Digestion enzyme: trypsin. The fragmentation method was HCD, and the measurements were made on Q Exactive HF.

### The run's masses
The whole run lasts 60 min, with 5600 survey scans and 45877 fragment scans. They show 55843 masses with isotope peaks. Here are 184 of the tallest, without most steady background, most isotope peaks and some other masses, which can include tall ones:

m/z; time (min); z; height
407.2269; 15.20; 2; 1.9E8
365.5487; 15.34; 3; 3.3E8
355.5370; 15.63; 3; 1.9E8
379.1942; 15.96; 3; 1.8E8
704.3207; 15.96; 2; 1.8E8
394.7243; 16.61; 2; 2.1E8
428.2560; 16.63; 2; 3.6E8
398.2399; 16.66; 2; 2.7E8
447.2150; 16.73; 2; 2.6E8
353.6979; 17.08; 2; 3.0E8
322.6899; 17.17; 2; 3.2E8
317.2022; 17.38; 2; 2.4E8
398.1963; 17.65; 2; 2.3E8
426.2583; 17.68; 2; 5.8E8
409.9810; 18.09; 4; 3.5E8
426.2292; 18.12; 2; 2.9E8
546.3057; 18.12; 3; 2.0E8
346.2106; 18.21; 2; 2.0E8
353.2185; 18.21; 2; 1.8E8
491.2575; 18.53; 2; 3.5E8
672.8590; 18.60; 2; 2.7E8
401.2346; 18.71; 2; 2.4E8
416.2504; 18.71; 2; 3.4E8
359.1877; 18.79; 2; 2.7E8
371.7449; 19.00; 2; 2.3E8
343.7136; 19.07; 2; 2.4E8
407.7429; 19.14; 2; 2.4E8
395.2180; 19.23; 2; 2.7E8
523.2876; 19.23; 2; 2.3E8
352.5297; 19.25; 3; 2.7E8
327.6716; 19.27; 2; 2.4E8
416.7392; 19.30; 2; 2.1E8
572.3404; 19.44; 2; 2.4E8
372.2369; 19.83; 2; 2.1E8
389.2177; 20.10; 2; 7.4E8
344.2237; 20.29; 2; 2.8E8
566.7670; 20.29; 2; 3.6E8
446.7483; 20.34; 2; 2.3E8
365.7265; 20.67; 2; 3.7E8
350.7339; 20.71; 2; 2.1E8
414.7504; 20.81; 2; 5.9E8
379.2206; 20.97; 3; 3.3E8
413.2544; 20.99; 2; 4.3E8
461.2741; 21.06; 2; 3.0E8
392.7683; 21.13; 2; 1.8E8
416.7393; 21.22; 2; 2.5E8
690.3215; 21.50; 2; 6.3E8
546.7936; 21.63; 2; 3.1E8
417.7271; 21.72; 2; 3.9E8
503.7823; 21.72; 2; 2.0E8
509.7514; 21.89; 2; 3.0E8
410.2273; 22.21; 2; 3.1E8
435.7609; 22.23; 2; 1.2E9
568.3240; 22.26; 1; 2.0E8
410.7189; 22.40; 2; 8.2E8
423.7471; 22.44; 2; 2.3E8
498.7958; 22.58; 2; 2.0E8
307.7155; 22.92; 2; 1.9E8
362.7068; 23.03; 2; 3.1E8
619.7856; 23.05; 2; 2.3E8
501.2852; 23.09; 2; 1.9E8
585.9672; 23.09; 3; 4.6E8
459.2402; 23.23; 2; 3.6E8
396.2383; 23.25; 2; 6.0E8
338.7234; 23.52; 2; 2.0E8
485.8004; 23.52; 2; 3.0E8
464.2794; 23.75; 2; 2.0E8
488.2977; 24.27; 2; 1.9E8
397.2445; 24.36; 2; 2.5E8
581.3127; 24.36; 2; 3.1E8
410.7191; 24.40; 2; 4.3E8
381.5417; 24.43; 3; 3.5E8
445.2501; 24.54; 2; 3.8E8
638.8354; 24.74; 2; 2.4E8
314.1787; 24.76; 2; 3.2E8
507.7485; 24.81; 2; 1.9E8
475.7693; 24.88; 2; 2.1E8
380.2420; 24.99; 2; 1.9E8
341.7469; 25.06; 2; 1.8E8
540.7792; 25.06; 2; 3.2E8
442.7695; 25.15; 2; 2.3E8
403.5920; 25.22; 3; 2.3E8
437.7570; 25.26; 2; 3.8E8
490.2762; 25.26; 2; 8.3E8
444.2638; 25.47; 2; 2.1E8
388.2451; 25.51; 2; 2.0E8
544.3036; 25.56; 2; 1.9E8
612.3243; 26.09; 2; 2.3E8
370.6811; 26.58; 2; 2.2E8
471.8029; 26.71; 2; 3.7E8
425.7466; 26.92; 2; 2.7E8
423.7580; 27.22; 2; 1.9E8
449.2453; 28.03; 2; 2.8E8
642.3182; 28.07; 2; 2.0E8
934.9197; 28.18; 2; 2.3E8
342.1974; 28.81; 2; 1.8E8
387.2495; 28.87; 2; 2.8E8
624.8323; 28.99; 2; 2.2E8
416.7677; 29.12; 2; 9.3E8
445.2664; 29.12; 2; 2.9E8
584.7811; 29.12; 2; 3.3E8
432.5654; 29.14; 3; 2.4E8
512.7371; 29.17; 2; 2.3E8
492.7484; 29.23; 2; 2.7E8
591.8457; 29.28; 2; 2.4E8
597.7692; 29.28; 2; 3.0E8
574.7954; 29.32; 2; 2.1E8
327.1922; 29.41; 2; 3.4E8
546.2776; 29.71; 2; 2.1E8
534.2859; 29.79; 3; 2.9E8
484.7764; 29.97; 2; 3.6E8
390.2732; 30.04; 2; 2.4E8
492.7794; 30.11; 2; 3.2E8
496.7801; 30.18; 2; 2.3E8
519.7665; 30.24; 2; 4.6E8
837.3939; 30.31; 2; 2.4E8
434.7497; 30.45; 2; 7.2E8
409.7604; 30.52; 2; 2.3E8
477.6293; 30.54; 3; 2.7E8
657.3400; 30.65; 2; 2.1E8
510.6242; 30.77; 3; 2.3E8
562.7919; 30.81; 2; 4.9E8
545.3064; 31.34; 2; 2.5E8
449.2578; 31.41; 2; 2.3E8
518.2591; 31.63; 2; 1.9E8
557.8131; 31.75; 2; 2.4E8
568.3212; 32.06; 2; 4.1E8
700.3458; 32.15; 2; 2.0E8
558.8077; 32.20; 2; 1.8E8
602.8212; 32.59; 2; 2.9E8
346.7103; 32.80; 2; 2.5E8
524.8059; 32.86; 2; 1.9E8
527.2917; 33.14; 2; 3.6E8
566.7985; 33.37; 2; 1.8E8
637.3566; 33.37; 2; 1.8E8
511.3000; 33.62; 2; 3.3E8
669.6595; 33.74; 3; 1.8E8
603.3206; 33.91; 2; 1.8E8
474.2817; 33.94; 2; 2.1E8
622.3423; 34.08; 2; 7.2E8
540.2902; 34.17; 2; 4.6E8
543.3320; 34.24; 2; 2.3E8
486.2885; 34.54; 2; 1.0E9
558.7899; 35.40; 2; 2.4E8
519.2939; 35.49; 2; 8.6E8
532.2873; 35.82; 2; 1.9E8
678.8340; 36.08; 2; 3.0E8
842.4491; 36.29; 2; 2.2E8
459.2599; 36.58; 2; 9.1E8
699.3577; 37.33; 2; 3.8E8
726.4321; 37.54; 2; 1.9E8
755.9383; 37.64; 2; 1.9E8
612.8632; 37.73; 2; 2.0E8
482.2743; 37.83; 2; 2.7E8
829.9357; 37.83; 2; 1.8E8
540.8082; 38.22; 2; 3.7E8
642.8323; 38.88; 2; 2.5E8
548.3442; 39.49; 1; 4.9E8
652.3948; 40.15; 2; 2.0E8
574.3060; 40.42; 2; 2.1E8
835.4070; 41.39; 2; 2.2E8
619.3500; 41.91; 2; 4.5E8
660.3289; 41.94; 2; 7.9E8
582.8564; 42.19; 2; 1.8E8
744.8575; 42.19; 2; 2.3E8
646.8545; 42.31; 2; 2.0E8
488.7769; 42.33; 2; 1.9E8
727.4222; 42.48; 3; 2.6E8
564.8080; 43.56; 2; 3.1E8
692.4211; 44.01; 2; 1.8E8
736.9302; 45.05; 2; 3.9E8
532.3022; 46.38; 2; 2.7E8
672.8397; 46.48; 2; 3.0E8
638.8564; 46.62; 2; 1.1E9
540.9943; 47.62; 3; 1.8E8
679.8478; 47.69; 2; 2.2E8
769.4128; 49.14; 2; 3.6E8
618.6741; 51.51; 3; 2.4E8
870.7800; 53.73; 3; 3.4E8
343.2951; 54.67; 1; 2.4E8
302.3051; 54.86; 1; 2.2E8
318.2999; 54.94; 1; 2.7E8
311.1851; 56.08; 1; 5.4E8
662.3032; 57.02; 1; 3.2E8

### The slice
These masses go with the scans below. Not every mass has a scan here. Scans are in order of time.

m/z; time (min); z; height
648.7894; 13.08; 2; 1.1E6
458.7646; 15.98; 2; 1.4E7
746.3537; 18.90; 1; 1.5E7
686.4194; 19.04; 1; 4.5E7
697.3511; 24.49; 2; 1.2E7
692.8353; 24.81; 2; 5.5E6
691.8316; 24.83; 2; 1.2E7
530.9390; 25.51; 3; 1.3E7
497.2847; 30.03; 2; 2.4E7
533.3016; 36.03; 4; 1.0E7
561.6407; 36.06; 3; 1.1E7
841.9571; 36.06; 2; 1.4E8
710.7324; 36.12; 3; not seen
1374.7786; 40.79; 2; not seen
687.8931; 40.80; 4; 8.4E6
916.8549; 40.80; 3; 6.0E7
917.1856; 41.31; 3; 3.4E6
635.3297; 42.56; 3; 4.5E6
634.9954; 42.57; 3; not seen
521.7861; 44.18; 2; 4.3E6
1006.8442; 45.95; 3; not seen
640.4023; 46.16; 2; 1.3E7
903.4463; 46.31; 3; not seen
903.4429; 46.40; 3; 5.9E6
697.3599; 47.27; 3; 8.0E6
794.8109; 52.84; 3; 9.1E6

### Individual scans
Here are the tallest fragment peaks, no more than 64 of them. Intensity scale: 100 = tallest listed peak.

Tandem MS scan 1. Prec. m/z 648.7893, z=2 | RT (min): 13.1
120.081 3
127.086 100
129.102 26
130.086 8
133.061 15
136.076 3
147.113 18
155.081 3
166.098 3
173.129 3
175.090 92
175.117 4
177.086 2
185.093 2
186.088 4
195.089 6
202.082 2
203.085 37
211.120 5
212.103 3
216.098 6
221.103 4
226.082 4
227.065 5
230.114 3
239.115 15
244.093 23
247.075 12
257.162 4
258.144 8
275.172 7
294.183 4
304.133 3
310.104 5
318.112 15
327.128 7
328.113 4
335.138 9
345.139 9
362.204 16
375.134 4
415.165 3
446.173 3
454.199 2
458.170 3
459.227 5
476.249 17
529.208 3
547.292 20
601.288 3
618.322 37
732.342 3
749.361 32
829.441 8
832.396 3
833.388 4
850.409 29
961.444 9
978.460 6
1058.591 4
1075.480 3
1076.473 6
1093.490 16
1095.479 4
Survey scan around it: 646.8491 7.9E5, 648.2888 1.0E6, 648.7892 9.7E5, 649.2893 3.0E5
Candidate sequences:
1. AMDQTMAANSQK selected as M+1 (prob. 99%)
Assigned peaks:
y1-18 129.102
y1-17 130.086
y1 147.113
a2 175.090
AN internal 186.088
NS internal 202.082
b2 203.085
QT-18 internal 212.103
SQ internal 216.098
QT internal 230.114
DQ internal 244.093
MD internal 247.075
y2-18 257.162
y2-17 258.144
y2 275.172
TMA internal 304.133
b3 318.112
DQT-18 internal 327.128
DQT internal 345.139
y3 362.204
MDQ internal 375.134
b4 446.173
y4 476.249
b5-18 529.208
y6-17 601.288
y6 618.322
y7-17 732.342
y7 749.361
y8-18 832.396
y8-17 833.388
y8 850.409
y9-17 961.444
y9 978.460
y10-18 1075.480
y10-17 1076.473
y10 1093.490

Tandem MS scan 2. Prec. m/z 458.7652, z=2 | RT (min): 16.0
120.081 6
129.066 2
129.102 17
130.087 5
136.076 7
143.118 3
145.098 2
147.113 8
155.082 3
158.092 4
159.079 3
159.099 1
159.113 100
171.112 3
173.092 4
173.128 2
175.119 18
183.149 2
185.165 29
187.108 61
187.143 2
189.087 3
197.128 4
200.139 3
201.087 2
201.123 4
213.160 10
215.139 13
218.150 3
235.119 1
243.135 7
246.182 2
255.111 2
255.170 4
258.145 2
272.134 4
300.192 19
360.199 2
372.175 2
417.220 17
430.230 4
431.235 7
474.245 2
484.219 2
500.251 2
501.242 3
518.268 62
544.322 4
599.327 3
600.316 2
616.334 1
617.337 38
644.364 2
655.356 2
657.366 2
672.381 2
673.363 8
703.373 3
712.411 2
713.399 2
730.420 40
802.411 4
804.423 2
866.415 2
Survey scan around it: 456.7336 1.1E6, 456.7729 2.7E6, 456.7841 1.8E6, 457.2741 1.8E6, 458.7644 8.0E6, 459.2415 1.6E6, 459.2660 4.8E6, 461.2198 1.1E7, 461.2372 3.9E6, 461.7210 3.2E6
Candidate sequences:
1. SVLVTGANR (prob. 99%)
Assigned peaks:
GA internal 129.066
y1-17 158.092
a2 159.113
VT-28 internal 173.128
y1 175.119
VL-28 internal 185.165
b2 187.108
VT internal 201.123
VL internal 213.160
VTG internal 258.145
y2-17 272.134
b3 300.192
y3 360.199
y4 417.220
y5-17 501.242
y5 518.268
y6-18 599.327
y6-17 600.316
y6 617.337
y7-18 712.411
y7-17 713.399
y7 730.420

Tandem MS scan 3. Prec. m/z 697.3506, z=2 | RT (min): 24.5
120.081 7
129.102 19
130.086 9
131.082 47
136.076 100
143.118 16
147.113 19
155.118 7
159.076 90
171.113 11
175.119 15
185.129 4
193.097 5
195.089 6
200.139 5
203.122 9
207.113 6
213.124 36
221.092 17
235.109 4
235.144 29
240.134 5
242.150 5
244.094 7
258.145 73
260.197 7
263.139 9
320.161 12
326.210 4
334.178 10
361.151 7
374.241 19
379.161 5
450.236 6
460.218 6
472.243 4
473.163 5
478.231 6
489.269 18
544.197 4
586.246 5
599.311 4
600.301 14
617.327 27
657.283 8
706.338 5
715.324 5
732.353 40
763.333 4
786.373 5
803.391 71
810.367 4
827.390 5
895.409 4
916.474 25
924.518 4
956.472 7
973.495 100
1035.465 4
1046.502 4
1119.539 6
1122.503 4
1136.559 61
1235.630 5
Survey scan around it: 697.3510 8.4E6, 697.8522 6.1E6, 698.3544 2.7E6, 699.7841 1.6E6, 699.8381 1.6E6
Candidate sequences:
1. SAVYGLADQDNLK (prob. 99%)
Assigned peaks:
y1-18 129.102
y1-17 130.086
a2 131.082
imm. Y 136.076
AV-28 internal 143.118
y1 147.113
b2 159.076
AV internal 171.113
LA internal 185.129
YG-28 internal 193.097
YG internal 221.092
VY-28 internal 235.144
b3-18 240.134
GLA internal 242.150
DQ internal 244.094
b3 258.145
y2 260.197
VY internal 263.139
VYG internal 320.161
AVY internal 334.178
y3 374.241
a5 450.236
b5-18 460.218
y4-17 472.243
DQDN internal 473.163
b5 478.231
y4 489.269
y5-18 599.311
y5-17 600.301
y5 617.327
y6-17 715.324
y6 732.353
y7 803.391
y8 916.474
y9-17 956.472
y9 973.495
y10-17 1119.539
y10 1136.559
y11 1235.630

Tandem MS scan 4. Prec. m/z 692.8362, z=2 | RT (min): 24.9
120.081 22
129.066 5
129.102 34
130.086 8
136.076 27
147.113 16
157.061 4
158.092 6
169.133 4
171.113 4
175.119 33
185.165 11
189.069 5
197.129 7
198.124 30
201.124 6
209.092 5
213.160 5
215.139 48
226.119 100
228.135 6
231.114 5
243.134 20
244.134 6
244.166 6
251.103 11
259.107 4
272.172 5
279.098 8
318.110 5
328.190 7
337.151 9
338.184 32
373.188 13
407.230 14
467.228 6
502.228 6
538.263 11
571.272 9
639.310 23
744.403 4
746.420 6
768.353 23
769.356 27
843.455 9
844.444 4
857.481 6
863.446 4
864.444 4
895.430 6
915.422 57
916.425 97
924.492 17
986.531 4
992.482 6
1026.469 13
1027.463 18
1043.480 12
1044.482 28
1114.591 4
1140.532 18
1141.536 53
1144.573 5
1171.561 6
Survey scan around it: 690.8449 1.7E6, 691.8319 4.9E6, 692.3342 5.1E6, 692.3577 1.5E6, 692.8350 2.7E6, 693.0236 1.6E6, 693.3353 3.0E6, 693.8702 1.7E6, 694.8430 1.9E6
Candidate sequences:
1. LEPQFETAEYR selected as M+2 (prob. 99%)
Assigned peaks:
imm. F 120.081
imm. Y 136.076
y1-17 158.092
y1 175.119
PQ-28 internal 198.124
a2 215.139
PQ internal 226.119
b2 243.134
y2 338.184
PQF internal 373.188
y3 467.228
EPQF internal 502.228
y4 538.263
y5 639.310
y6 768.353
y6 M+1 769.356
y7 915.422
y7 M+1 916.425
y8 1043.480
y8 M+1 1044.482
y9 1140.532
y9 M+1 1141.536

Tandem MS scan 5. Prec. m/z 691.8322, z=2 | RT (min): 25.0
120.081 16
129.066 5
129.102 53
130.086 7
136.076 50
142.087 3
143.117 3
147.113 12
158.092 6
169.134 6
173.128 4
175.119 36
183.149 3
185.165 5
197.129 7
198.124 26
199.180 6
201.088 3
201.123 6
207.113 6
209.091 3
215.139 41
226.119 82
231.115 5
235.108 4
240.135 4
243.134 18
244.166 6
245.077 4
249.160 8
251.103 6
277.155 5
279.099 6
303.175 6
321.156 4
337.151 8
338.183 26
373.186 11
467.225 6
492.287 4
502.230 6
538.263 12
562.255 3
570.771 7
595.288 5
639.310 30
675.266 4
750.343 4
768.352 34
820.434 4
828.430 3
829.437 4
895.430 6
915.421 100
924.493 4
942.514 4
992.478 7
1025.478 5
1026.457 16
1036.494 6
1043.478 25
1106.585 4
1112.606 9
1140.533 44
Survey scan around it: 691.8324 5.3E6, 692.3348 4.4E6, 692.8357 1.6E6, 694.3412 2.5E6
Candidate sequences:
1. LEPQFETAEYR (prob. 99%)
Assigned peaks:
imm. F 120.081
imm. Y 136.076
y1-17 158.092
y1 175.119
PQ-28 internal 198.124
AE internal 201.088
a2 215.139
PQ internal 226.119
b2 243.134
y2-17 321.156
y2 338.183
PQF internal 373.186
y3 467.225
EPQF internal 502.230
y4 538.263
y9-17(2+) 562.255
y9(2+) 570.771
y5 639.310
y6-18 750.343
y6 768.352
y7 915.421
y8-18 1025.478
y8-17 1026.457
y8 1043.478
y9 1140.533

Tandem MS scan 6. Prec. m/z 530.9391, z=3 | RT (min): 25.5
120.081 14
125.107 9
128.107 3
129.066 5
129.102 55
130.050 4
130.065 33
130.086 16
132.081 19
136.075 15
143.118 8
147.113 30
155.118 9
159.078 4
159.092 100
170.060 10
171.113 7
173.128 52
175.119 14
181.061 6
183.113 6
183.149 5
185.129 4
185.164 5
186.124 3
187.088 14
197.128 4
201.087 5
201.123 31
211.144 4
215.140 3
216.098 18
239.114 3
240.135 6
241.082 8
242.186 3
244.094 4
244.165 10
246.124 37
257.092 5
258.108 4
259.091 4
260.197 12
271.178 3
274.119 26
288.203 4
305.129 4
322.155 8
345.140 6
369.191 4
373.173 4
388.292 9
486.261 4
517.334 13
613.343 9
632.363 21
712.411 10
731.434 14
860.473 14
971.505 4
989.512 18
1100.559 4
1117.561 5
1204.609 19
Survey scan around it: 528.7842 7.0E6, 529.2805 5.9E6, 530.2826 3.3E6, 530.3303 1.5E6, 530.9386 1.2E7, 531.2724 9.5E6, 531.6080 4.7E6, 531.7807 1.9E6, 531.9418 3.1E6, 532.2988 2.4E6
Candidate sequences:
1. LSWSQEEVDEKLK (prob. 99%)
Assigned peaks:
y1-18 129.102
y1-17 130.086
y1 147.113
imm. W 159.092
a2 173.128
b2-18 183.113
b2 201.123
SQ internal 216.098
EE-18 internal 241.082
y2-18 242.186
SW-28 internal 246.124
QE internal 258.108
EE internal 259.091
y2 260.197
SW internal 274.119
SQE internal 345.140
b3-18 369.191
DEK internal 373.173
y3 388.292
y8-18(2+) 486.261
y4 517.334
y5 632.363
y6 731.434
y7 860.473
y8-18 971.505
y8 989.512
y10 1204.609

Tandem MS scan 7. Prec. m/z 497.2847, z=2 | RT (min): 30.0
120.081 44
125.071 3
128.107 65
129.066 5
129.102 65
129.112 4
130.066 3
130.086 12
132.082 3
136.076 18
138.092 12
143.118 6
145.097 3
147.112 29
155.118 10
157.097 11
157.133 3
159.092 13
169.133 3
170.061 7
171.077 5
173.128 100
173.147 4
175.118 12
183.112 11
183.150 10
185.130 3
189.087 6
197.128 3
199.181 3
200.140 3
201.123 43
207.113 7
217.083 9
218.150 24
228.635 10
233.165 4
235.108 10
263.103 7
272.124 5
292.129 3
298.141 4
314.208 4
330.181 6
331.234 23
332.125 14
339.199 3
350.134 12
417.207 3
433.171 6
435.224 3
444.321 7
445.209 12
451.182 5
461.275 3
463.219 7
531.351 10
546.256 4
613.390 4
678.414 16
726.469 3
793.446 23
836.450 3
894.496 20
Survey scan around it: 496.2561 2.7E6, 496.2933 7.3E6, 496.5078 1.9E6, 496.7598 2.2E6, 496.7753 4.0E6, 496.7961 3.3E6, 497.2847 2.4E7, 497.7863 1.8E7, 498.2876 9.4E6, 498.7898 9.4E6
Candidate sequences:
1. VTDFSILAK (prob. 99%)
Assigned peaks:
imm. F 120.081
y1-18 129.102
y1-17 130.086
y1 147.112
LA-28 internal 157.133
a2 173.128
b2-18 183.112
LA internal 185.130
TD-28 internal 189.087
y2-18 200.140
b2 201.123
FS-28 internal 207.113
TD internal 217.083
y2 218.150
FS internal 235.108
DF internal 263.103
b3-18 298.141
y3-17 314.208
y3 331.234
DFS-18 internal 332.125
DFS internal 350.134
a4 435.224
y4 444.321
b4-18 445.209
TDFS internal 451.182
FSIL internal 461.275
b4 463.219
y5 531.351
y6 678.414
y7 793.446
y8 894.496

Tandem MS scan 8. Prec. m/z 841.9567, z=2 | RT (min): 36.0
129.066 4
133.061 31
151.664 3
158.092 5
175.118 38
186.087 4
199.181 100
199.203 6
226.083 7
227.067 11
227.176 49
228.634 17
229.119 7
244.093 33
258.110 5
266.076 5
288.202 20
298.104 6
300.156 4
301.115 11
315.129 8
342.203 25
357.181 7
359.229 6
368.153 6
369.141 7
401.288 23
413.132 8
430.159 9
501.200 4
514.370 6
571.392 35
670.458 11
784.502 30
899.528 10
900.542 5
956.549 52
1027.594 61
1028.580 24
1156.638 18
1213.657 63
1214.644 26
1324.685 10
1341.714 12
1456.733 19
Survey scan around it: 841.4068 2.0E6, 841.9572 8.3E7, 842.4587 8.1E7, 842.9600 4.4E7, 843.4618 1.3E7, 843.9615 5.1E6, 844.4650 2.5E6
Candidate sequences:
1. LLDQGEAGDNVGLLLR (prob. 99%)
Assigned peaks:
AG internal 129.066
y1-17 158.092
y1 175.118
QG internal 186.087
a2 199.181
b2 227.176
LD internal 229.119
DQ internal 244.093
GEA internal 258.110
y2 288.202
DQG internal 301.115
QGE internal 315.129
b3 342.203
y3 401.288
DQGE internal 430.159
y4 514.370
y5 571.392
y6 670.458
y7 784.502
y8 899.528
y9 956.549
y10 1027.594
y11 1156.638
y12 1213.657
y13-17 1324.685
y13 1341.714
y14 1456.733

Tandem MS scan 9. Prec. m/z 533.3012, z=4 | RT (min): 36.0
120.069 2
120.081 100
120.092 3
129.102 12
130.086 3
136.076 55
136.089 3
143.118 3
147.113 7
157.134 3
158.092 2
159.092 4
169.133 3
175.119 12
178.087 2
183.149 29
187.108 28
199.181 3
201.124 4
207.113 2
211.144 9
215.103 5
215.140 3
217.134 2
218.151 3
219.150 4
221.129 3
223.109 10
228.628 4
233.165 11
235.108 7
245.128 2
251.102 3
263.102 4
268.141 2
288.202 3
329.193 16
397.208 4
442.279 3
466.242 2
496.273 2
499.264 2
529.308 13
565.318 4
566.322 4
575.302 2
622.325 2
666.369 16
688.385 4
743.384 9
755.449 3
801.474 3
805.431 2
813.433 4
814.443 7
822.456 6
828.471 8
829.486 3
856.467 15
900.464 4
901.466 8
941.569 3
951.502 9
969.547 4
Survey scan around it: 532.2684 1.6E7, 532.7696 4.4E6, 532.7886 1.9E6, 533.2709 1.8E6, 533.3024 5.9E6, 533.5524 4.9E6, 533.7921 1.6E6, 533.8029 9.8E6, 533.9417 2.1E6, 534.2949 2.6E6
Candidate sequences:
1. DVQRPFLLPIEGVHSIPGR (prob. 99%)
Assigned peaks:
imm. F 120.081
y1-17 158.092
y1 175.119
LP-28 internal 183.149
a2 187.108
SI internal 201.124
LP internal 211.144
b2 215.103
PF-28 internal 217.134
PF internal 245.128
y3 329.193
PIEG internal 397.208
y4 442.279
b4 499.264
y5 529.308
y6 666.369
b6 743.384
y8-17 805.431
y8 822.456
a7 828.471
b7 856.467
y9 951.502
b8 969.547

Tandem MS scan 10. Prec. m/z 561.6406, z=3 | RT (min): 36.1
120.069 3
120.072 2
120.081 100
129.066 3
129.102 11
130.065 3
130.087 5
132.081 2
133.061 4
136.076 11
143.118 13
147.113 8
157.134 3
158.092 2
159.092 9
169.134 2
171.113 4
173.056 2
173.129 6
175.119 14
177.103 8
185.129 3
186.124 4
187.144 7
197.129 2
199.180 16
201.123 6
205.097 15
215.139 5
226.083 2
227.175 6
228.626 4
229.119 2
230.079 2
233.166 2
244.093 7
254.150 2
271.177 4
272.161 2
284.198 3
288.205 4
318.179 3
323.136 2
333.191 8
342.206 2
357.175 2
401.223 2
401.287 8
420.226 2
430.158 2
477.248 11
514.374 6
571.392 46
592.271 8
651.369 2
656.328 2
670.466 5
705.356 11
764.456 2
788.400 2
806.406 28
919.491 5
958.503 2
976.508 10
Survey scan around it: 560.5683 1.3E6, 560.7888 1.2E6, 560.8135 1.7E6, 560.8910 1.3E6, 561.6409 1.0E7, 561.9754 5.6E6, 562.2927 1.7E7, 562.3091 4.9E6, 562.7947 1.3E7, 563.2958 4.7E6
Same neutral mass as scan 8, at another charge and at about the same time. Shared peaks include that scan's b2, b3, y1, y2, y3, y4, y5 and y6.
Candidate sequences:
1. LLDQGEAGDNVGLLLR (prob. 99%)
Assigned peaks:
y1-17 158.092
y1 175.119
a2 199.180
b2 227.175
AGD internal 244.093
y2-17 271.177
GLL internal 284.198
y2 288.205
b3 342.206
y3 401.287
DQGE internal 430.158
y4 514.374
y5 571.392
b6 656.328
y6 670.466
Probable co-eluting peptide: FGITLDGSWK (2+, m/z 562.29): y1 147.113, b2 205.097, y2 333.191, y3 420.226, y4 477.248, y5 592.271, y6 705.356, y7 806.406, y8 919.491, y9 976.508

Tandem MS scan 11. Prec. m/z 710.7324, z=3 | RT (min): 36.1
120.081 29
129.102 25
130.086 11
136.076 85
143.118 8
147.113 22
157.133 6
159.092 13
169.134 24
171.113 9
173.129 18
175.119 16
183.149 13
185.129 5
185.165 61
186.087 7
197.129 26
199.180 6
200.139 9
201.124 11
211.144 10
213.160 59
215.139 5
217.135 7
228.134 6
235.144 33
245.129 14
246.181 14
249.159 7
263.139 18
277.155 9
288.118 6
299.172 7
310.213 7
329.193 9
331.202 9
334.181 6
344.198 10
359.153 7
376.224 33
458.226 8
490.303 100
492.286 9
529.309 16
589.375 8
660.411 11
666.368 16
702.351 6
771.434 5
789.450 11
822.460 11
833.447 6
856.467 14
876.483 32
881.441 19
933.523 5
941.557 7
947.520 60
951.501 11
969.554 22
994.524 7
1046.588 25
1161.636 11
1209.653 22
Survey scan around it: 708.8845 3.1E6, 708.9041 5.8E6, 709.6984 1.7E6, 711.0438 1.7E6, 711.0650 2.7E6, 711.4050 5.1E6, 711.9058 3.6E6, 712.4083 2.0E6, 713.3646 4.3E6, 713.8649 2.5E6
The same neutral mass as scan 9, at another charge and at about the same time. Shared peaks include that scan's b7, b8, y1, y3, y5, y6, y8 and y9.
Candidate sequences:
1. DVQRPFLLPIEGVHSIPGR (prob. 90%)
Assigned peaks:
imm. F 120.081
y1 175.119
y3 329.193
y5 529.309
y6 666.368
y8 822.460
b7 856.467
a8 941.557
y9 951.501
b8 969.554
y11 1161.636
Probable co-eluting peptide: VLYVASEAVPFVK (2+, m/z 711.41): y1 147.113, b2 213.160, y2 246.181, b3 376.224, y4 490.303, y5 589.375, y6 660.411, y7 789.450, y8 876.483, y9 947.520, y10 1046.588, y11 1209.653

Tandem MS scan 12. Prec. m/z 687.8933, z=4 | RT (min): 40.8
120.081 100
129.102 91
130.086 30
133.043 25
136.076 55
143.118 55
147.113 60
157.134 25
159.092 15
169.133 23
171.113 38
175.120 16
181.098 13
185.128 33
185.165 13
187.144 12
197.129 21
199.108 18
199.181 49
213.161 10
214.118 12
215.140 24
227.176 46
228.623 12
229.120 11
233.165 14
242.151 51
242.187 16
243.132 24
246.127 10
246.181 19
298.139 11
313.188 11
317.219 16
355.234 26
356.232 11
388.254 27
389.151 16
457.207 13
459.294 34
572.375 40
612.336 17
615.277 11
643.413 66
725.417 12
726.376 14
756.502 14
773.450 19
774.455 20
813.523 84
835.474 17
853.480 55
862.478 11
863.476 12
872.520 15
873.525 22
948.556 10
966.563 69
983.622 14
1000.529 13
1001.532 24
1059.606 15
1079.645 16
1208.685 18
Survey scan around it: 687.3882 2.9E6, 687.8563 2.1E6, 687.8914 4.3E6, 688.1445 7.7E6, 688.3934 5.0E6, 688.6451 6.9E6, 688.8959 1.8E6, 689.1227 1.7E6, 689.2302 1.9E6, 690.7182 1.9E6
Candidate sequences:
1. AGILKPGDTIIEPTSGNTGIGLALAAAVK (prob. 99%)
Assigned peaks:
y1-18 129.102
y1-17 130.086
y1 147.113
AAA internal 214.118
b5-18(2+) 233.165
b3 242.151
y2 246.181
AAAV internal 313.188
y3 317.219
b4 355.234
y4 388.254
PTSGN internal 457.207
y5 459.294
y6 572.375
y7 643.413
y8 756.502
y9 813.523
y18(2+) 835.474
b9 853.480
y20(2+) 948.556
b10 966.563
y11 983.622
b11 1079.645
b12 1208.685

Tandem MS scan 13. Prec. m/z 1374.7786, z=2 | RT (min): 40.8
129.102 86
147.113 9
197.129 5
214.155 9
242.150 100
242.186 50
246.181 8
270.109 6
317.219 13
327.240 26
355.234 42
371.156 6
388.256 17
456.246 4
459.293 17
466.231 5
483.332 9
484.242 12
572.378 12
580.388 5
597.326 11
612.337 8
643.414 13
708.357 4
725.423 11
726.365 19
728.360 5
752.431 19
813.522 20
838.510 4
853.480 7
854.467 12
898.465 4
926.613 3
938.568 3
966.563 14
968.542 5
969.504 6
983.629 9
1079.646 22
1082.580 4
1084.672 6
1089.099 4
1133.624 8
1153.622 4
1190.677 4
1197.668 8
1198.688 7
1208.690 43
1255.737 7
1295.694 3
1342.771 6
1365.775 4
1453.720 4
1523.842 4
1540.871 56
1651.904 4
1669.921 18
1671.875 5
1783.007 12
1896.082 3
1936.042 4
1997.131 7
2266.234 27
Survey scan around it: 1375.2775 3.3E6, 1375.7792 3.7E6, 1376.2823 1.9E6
Same neutral mass as scan 12, at another charge and at about the same time. Recurring here: scan 12's y2, y3, y4, y5, y6, y7, y9 and y11.
Candidate sequences:
1. AGILKPGDTIIEPTSGNTGIGLALAAAVK (prob. 99%)
Assigned peaks:
y1-18 129.102
y1 147.113
a3 214.155
b3 242.150
LK internal 242.186
y2 246.181
PGD internal 270.109
y3 317.219
a4 327.240
b4 355.234
PGDT internal 371.156
y4 388.256
y5 459.293
b5 483.332
PGDTI internal 484.242
y6 572.378
b6 580.388
PGDTII internal 597.326
y7 643.414
b8 752.431
y9 813.522
b9 853.480
y10 926.613
a10 938.568
b10 966.563
y11 983.629
b11 1079.646
y12 1084.672
b23(2+) 1089.099
y24(2+) 1133.624
b12-18 1190.677
y25(2+) 1197.668
b12 1208.690
y14 1255.737
y15 1342.771
parent-18(2+) 1365.775
y17-17 1523.842
y17 1540.871
y18-18 1651.904
y18 1669.921
y19 1783.007
y20 1896.082
b20 1936.042
y21 1997.131
y24 2266.234

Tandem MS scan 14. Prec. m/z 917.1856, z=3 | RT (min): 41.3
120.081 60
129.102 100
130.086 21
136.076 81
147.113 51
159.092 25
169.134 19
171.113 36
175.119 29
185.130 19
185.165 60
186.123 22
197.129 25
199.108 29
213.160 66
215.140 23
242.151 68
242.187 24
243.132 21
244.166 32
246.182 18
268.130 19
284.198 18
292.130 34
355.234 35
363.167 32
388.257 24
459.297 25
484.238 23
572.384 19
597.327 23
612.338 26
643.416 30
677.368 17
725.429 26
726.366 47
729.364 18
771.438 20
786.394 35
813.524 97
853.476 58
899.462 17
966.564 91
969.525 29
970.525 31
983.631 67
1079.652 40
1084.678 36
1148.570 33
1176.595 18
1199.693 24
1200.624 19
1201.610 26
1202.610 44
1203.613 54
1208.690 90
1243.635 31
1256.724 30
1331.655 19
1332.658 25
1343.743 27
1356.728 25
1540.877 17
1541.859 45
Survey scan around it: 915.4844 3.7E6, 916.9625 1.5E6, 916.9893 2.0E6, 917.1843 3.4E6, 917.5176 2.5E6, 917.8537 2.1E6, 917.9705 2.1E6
Relative to scan 12, the neutral mass is about 0.99 Da heavier. Recurring here: that scan's y1, y2, y4, y5, y6, y7, y9 and y11.
Candidate sequences:
1. AGILKPGDTIIEPTSGN(deam)TGIGLALAAAVK (prob. 98%)
Assigned peaks:
y1-18 129.102
y1-17 130.086
y1 147.113
b3 242.151
y2 246.182
GIL internal 284.198
b4 355.234
y4 388.257
y5 459.297
PGDTI internal 484.238
y6 572.384
PGDTII internal 597.327
y7 643.416
y17(2+) 771.438
y9 813.524
b9 853.476
b10 966.564
y11 983.631
b11 1079.652
y12 1084.678
y13 1199.693
b12 1208.690
y14 1256.724
y15 1343.743
y17 1541.859

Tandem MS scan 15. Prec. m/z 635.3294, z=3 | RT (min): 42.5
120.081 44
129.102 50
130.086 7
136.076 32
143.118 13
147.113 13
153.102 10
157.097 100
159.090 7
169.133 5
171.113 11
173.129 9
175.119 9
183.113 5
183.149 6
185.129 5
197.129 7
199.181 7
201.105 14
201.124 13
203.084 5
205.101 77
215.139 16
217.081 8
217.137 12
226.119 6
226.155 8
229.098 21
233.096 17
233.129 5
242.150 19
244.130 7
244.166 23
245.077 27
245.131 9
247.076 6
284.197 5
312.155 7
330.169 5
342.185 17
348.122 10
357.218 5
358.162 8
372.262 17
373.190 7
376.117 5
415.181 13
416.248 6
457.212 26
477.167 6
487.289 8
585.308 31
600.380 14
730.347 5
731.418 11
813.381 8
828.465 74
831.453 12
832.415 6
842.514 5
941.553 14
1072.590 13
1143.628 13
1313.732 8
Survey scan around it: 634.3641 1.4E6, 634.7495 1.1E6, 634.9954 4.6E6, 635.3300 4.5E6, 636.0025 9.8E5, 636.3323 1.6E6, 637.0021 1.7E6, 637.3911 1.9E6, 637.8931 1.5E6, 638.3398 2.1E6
Candidate sequences:
1. TMDEIGLAMLPMLDKPK selected as M+1 (prob. 99%)
Assigned peaks:
y1-18 129.102
y1-17 130.086
y1 147.113
a2 205.101
y2-18 226.155
b2 233.096
GLA internal 242.150
y2 244.166
IGL internal 284.197
MLP internal 342.185
b3 348.122
DEI internal 358.162
y3 372.262
GLAM internal 373.190
MDE internal 376.117
DEIG internal 415.181
PMLD internal 457.212
b4 477.167
y4 487.289
PMLDK internal 585.308
y6 731.418
b8-18 813.381
y7 828.465
y8 941.553
y9 1072.590
y10 1143.628
y12 1313.732

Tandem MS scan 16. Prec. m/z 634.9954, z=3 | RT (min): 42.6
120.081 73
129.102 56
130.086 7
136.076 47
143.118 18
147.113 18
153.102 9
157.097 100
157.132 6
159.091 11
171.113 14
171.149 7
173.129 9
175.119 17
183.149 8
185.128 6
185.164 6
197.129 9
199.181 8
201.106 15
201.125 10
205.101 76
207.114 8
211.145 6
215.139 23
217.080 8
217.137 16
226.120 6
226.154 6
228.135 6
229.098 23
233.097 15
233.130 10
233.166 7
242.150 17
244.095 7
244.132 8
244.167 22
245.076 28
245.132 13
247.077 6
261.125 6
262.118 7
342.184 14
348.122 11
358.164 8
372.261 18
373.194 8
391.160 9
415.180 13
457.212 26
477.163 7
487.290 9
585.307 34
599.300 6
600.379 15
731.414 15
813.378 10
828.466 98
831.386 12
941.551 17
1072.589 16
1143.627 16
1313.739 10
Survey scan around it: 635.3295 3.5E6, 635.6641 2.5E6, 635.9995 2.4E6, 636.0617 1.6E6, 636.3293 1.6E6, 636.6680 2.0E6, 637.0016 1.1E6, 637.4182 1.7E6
Candidate sequences:
1. TMDEIGLAMLPMLDKPK (prob. 99%)
Assigned peaks:
y1-18 129.102
y1-17 130.086
y1 147.113
a2 205.101
y2-18 226.154
b2 233.097
GLA internal 242.150
y2 244.167
MLP internal 342.184
b3 348.122
DEI internal 358.164
y3 372.261
GLAM internal 373.194
DEIG internal 415.180
PMLD internal 457.212
b4 477.163
y4 487.290
PMLDK internal 585.307
y5 600.379
y6 731.414
b8-18 813.378
y7 828.466
b8 831.386
y8 941.551
y9 1072.589
y10 1143.627
y12 1313.739

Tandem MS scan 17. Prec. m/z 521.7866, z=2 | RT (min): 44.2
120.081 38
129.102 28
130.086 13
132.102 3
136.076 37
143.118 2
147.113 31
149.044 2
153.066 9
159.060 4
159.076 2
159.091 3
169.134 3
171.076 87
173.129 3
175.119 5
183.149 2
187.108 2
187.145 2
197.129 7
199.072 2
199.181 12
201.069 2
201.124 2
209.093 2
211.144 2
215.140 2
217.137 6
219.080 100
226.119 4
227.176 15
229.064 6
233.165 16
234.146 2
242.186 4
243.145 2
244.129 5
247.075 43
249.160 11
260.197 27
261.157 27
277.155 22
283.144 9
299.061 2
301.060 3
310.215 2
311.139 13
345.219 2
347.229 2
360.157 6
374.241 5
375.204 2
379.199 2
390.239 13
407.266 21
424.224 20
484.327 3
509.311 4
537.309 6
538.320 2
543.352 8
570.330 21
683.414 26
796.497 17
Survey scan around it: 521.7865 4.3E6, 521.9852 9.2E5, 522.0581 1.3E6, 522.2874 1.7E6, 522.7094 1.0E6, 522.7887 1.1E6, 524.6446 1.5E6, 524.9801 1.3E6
Candidate sequences:
1. DMILYFLK (prob. 99%)
Assigned peaks:
imm. F 120.081
y1-18 129.102
y1-17 130.086
imm. Y 136.076
y1 147.113
IL-28 internal 199.181
a2 219.080
IL internal 227.176
b2-18 229.064
FL-28 internal 233.165
y2-18 242.186
b2 247.075
y2 260.197
FL internal 261.157
y4-17(2+) 277.155
YF-28 internal 283.144
YF internal 311.139
b3 360.157
y3-17 390.239
y3 407.266
LYF internal 424.224
ILYF internal 537.309
y4 570.330
y5 683.414
y6 796.497

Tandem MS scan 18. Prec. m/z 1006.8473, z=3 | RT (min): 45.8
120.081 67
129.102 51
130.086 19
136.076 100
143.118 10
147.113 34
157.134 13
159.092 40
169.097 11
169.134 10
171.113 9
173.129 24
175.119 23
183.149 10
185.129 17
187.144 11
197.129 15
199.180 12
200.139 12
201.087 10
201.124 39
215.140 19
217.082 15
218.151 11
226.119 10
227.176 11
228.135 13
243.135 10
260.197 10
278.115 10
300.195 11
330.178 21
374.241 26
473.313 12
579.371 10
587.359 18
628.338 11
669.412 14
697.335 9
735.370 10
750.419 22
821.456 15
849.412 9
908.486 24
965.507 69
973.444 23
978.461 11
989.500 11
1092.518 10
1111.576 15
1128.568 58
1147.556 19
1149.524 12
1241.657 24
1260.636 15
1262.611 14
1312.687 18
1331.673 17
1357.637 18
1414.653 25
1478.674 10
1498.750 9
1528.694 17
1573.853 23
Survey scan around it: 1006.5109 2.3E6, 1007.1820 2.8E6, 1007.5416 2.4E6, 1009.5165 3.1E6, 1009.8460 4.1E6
Candidate sequences:
1. LTNKDYNENGLSELLALYGSAYNVNIK selected as M+2 (prob. 99%)
Assigned peaks:
y1-18 129.102
y1-17 130.086
imm. Y 136.076
GL-28 internal 143.118
y1 147.113
LA-28 internal 157.134
GL internal 171.113
LS-28 internal 173.129
LA internal 185.129
a2 187.144
b2-18 197.129
LL-28 internal 199.180
NI-28 internal 200.139
LS internal 201.124
b2 215.140
SE internal 217.082
LL internal 227.176
NI internal 228.135
EL internal 243.135
y2 260.197
YN internal 278.115
y3 374.241
y4 473.313
y5 587.359
b6 735.370
y6 750.419
y7 821.456
b7 849.412
y8 908.486
y9 965.507
b8 978.461
y10 1128.568
b10 1149.524
y11 1241.657
b11 1262.611
y12 1312.687
b13 1478.674

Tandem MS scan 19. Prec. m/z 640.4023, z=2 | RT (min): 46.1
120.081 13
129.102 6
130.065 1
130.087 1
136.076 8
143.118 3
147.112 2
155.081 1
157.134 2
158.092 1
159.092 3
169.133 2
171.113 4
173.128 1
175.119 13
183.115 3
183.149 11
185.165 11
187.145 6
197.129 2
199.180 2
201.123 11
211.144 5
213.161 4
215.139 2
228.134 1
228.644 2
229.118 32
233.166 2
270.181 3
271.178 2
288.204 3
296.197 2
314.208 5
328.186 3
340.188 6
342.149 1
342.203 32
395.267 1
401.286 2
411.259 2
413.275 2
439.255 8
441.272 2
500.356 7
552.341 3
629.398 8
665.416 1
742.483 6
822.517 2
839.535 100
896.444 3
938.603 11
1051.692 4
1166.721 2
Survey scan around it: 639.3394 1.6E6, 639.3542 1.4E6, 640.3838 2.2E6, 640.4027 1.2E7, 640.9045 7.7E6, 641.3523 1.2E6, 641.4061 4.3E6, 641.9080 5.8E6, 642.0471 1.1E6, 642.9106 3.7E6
Candidate sequences:
1. LDIVPLEVIIR (prob. 99%)
Assigned peaks:
y1-17 158.092
VP-28 internal 169.133
y1 175.119
PL-28 internal 183.149
IV-28 internal 185.165
VP internal 197.129
a2 201.123
PL internal 211.144
IV internal 213.161
b2 229.118
y2-17 271.178
y2 288.204
a3 314.208
DIV internal 328.186
PLE internal 340.188
b3 342.203
y3 401.286
a4 413.275
VPLE internal 439.255
b4 441.272
y4 500.356
PLEVI internal 552.341
y5 629.398
y6 742.483
y7-17 822.517
y7 839.535
y8 938.603
y9 1051.692
y10 1166.721

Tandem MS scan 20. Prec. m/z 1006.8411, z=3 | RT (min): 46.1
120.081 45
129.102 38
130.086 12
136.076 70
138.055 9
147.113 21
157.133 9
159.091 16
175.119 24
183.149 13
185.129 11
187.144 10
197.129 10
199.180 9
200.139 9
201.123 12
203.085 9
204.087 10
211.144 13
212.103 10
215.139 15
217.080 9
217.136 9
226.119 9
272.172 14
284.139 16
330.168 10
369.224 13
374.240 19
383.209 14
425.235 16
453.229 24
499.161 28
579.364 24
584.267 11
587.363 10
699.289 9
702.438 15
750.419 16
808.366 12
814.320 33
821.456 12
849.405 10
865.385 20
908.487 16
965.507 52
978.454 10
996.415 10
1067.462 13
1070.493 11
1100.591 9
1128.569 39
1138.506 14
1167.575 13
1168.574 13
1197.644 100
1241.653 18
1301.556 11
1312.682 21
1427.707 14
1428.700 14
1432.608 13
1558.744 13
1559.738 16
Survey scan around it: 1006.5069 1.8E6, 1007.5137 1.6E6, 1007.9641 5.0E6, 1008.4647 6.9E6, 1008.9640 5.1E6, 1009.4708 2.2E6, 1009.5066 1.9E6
Candidate sequences:
1. LTNKDYNEN(deam)GLSELLALYGSAYNVNIK selected as M+1 (prob. 90%)
Assigned peaks:
y1-18 129.102
y1-17 130.086
imm. Y 136.076
y1 147.113
a2 187.144
b2-18 197.129
b2 215.139
LSE internal 330.168
y3 374.240
y6 750.419
y7 821.456
b7 849.405
y8 908.487
y9 965.507
b8 978.454
y10 1128.569
y11 1241.653
y12 1312.682

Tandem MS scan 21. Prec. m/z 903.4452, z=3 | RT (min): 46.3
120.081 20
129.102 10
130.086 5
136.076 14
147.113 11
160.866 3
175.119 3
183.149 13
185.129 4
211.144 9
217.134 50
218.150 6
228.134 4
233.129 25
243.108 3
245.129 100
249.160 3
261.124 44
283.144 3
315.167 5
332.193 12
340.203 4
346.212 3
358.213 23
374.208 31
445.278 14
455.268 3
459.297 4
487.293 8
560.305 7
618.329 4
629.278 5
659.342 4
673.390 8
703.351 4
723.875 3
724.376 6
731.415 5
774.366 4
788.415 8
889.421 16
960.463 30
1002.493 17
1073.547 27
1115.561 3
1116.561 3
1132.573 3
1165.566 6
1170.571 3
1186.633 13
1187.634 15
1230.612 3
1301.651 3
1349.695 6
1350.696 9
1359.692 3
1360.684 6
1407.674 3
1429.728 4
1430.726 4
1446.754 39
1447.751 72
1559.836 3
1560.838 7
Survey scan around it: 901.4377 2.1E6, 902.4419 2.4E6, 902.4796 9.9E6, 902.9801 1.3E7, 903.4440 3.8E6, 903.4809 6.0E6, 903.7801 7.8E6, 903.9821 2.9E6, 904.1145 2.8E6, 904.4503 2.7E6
Candidate sequences:
1. IAEGSIQGTTETINQYLGEAYFFR (prob. 90%)
Assigned peaks:
imm. F 120.081
imm. Y 136.076
y1 175.119
b2 185.129
y5 703.351
y7 889.421
y8 1002.493
y9 1165.566
b12-18 1170.571
b13 1301.651
y11 1407.674
Probable co-eluting peptide: FPIPYILGDDLDLNAK (2+, m/z 902.48): y1 147.113, y2 218.150, b2 245.129, y3 332.193, b3 358.213, y4 445.278, b4 455.268, y5 560.305, b5 618.329, y6 673.390, b6 731.415, y7 788.415, y9 960.463, y10 1073.547, y11 1186.633, y12 1349.695, y13 1446.754, y14 1559.836

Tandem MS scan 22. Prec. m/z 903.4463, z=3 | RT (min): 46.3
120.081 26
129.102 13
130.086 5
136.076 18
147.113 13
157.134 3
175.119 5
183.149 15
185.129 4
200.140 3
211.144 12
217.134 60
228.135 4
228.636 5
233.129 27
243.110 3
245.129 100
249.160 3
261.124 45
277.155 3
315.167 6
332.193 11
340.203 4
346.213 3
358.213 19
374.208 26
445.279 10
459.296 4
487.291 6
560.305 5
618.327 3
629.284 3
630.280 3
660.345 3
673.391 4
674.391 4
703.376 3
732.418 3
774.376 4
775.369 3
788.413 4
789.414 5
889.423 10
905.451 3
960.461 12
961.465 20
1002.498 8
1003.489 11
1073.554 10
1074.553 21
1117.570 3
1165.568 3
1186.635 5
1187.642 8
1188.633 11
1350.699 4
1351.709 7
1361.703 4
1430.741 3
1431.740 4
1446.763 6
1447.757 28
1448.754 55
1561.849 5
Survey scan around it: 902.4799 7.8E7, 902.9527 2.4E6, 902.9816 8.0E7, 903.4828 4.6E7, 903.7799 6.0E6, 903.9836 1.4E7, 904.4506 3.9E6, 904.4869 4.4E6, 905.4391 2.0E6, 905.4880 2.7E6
Same precursor as scan 21 and at about the same time. Recurring here: scan 21's b2, y1, y7, y8 and y9.
Candidate sequences:
1. IAEGSIQGTTETINQYLGEAYFFR (prob. 60%)
Assigned peaks:
imm. F 120.081
imm. Y 136.076
a2 157.134
y1 175.119
b2 185.129
y7 889.423
y8 1002.498
y9 1165.568
Probable co-eluting peptide: FPIPYILGDDLDLNAK (2+, m/z 902.48): y1 147.113, b2 245.129, y3 332.193, b3 358.213, y4 445.279, y5 560.305, b5 618.327, y6 673.391, y7 788.413, y9 960.461, y10 1073.554, y11 1186.635

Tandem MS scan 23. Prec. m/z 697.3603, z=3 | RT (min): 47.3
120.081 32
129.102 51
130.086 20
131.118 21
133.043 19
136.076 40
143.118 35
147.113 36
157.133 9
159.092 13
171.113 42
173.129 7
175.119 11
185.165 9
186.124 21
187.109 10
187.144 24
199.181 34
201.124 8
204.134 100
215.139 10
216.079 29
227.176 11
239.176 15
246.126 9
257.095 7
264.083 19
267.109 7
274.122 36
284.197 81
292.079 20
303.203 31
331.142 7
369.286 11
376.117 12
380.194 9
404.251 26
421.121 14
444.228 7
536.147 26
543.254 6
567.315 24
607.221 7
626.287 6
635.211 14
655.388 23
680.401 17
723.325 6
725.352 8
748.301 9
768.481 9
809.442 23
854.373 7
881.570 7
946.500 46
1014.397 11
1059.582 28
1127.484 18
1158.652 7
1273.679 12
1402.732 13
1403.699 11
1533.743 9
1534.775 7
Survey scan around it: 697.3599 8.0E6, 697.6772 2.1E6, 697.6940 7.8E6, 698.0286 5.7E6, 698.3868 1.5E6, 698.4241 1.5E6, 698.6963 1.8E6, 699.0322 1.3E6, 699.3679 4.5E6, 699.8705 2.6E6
Candidate sequences:
1. LGIIC(cam)MEDVIHEIYTVGK (prob. 99%)
Assigned peaks:
y1-18 129.102
y1-17 130.086
imm. C(cam) 133.043
imm. Y 136.076
a2 143.118
y1 147.113
b2 171.113
TV-28 internal 173.129
y2-18 186.124
y2-17 187.109
II-28 internal 199.181
TV internal 201.124
y2 204.134
II internal 227.176
IC(cam)-28 internal 246.126
C(cam)M-28 internal 264.083
HE internal 267.109
IC(cam) internal 274.122
b3 284.197
C(cam)M internal 292.079
y3 303.203
MED internal 376.117
IHE internal 380.194
y4 404.251
C(cam)ME internal 421.121
GIIC(cam) internal 444.228
C(cam)MED internal 536.147
HEIY internal 543.254
y5 567.315
y6 680.401
y7 809.442
y8 946.500
y9 1059.582
y10 1158.652
y11 1273.679
y12 1402.732

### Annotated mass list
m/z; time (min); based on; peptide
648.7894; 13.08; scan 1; AMDQTMAANSQK selected as M+1
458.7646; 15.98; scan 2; SVLVTGANR
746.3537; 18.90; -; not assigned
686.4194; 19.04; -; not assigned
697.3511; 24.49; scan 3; SAVYGLADQDNLK
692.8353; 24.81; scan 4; LEPQFETAEYR selected as M+2
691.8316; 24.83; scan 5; LEPQFETAEYR
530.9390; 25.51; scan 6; LSWSQEEVDEKLK
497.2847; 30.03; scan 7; VTDFSILAK
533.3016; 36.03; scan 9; DVQRPFLLPIEGVHSIPGR
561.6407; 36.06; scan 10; LLDQGEAGDNVGLLLR
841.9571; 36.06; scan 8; LLDQGEAGDNVGLLLR
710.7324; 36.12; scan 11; DVQRPFLLPIEGVHSIPGR
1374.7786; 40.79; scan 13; AGILKPGDTIIEPTSGNTGIGLALAAAVK
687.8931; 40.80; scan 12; AGILKPGDTIIEPTSGNTGIGLALAAAVK
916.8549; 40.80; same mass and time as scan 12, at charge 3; AGILKPGDTIIEPTSGNTGIGLALAAAVK
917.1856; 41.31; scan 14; AGILKPGDTIIEPTSGN(deam)TGIGLALAAAVK
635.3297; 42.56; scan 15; TMDEIGLAMLPMLDKPK selected as M+1
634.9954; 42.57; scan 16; TMDEIGLAMLPMLDKPK
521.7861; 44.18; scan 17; DMILYFLK
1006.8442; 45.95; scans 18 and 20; LTNKDYNENGLSELLALYGSAYNVNIK selected as M+2
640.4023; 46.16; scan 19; LDIVPLEVIIR
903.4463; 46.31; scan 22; IAEGSIQGTTETINQYLGEAYFFR (uncertain)
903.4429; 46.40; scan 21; IAEGSIQGTTETINQYLGEAYFFR
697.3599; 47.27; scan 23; LGIIC(cam)MEDVIHEIYTVGK
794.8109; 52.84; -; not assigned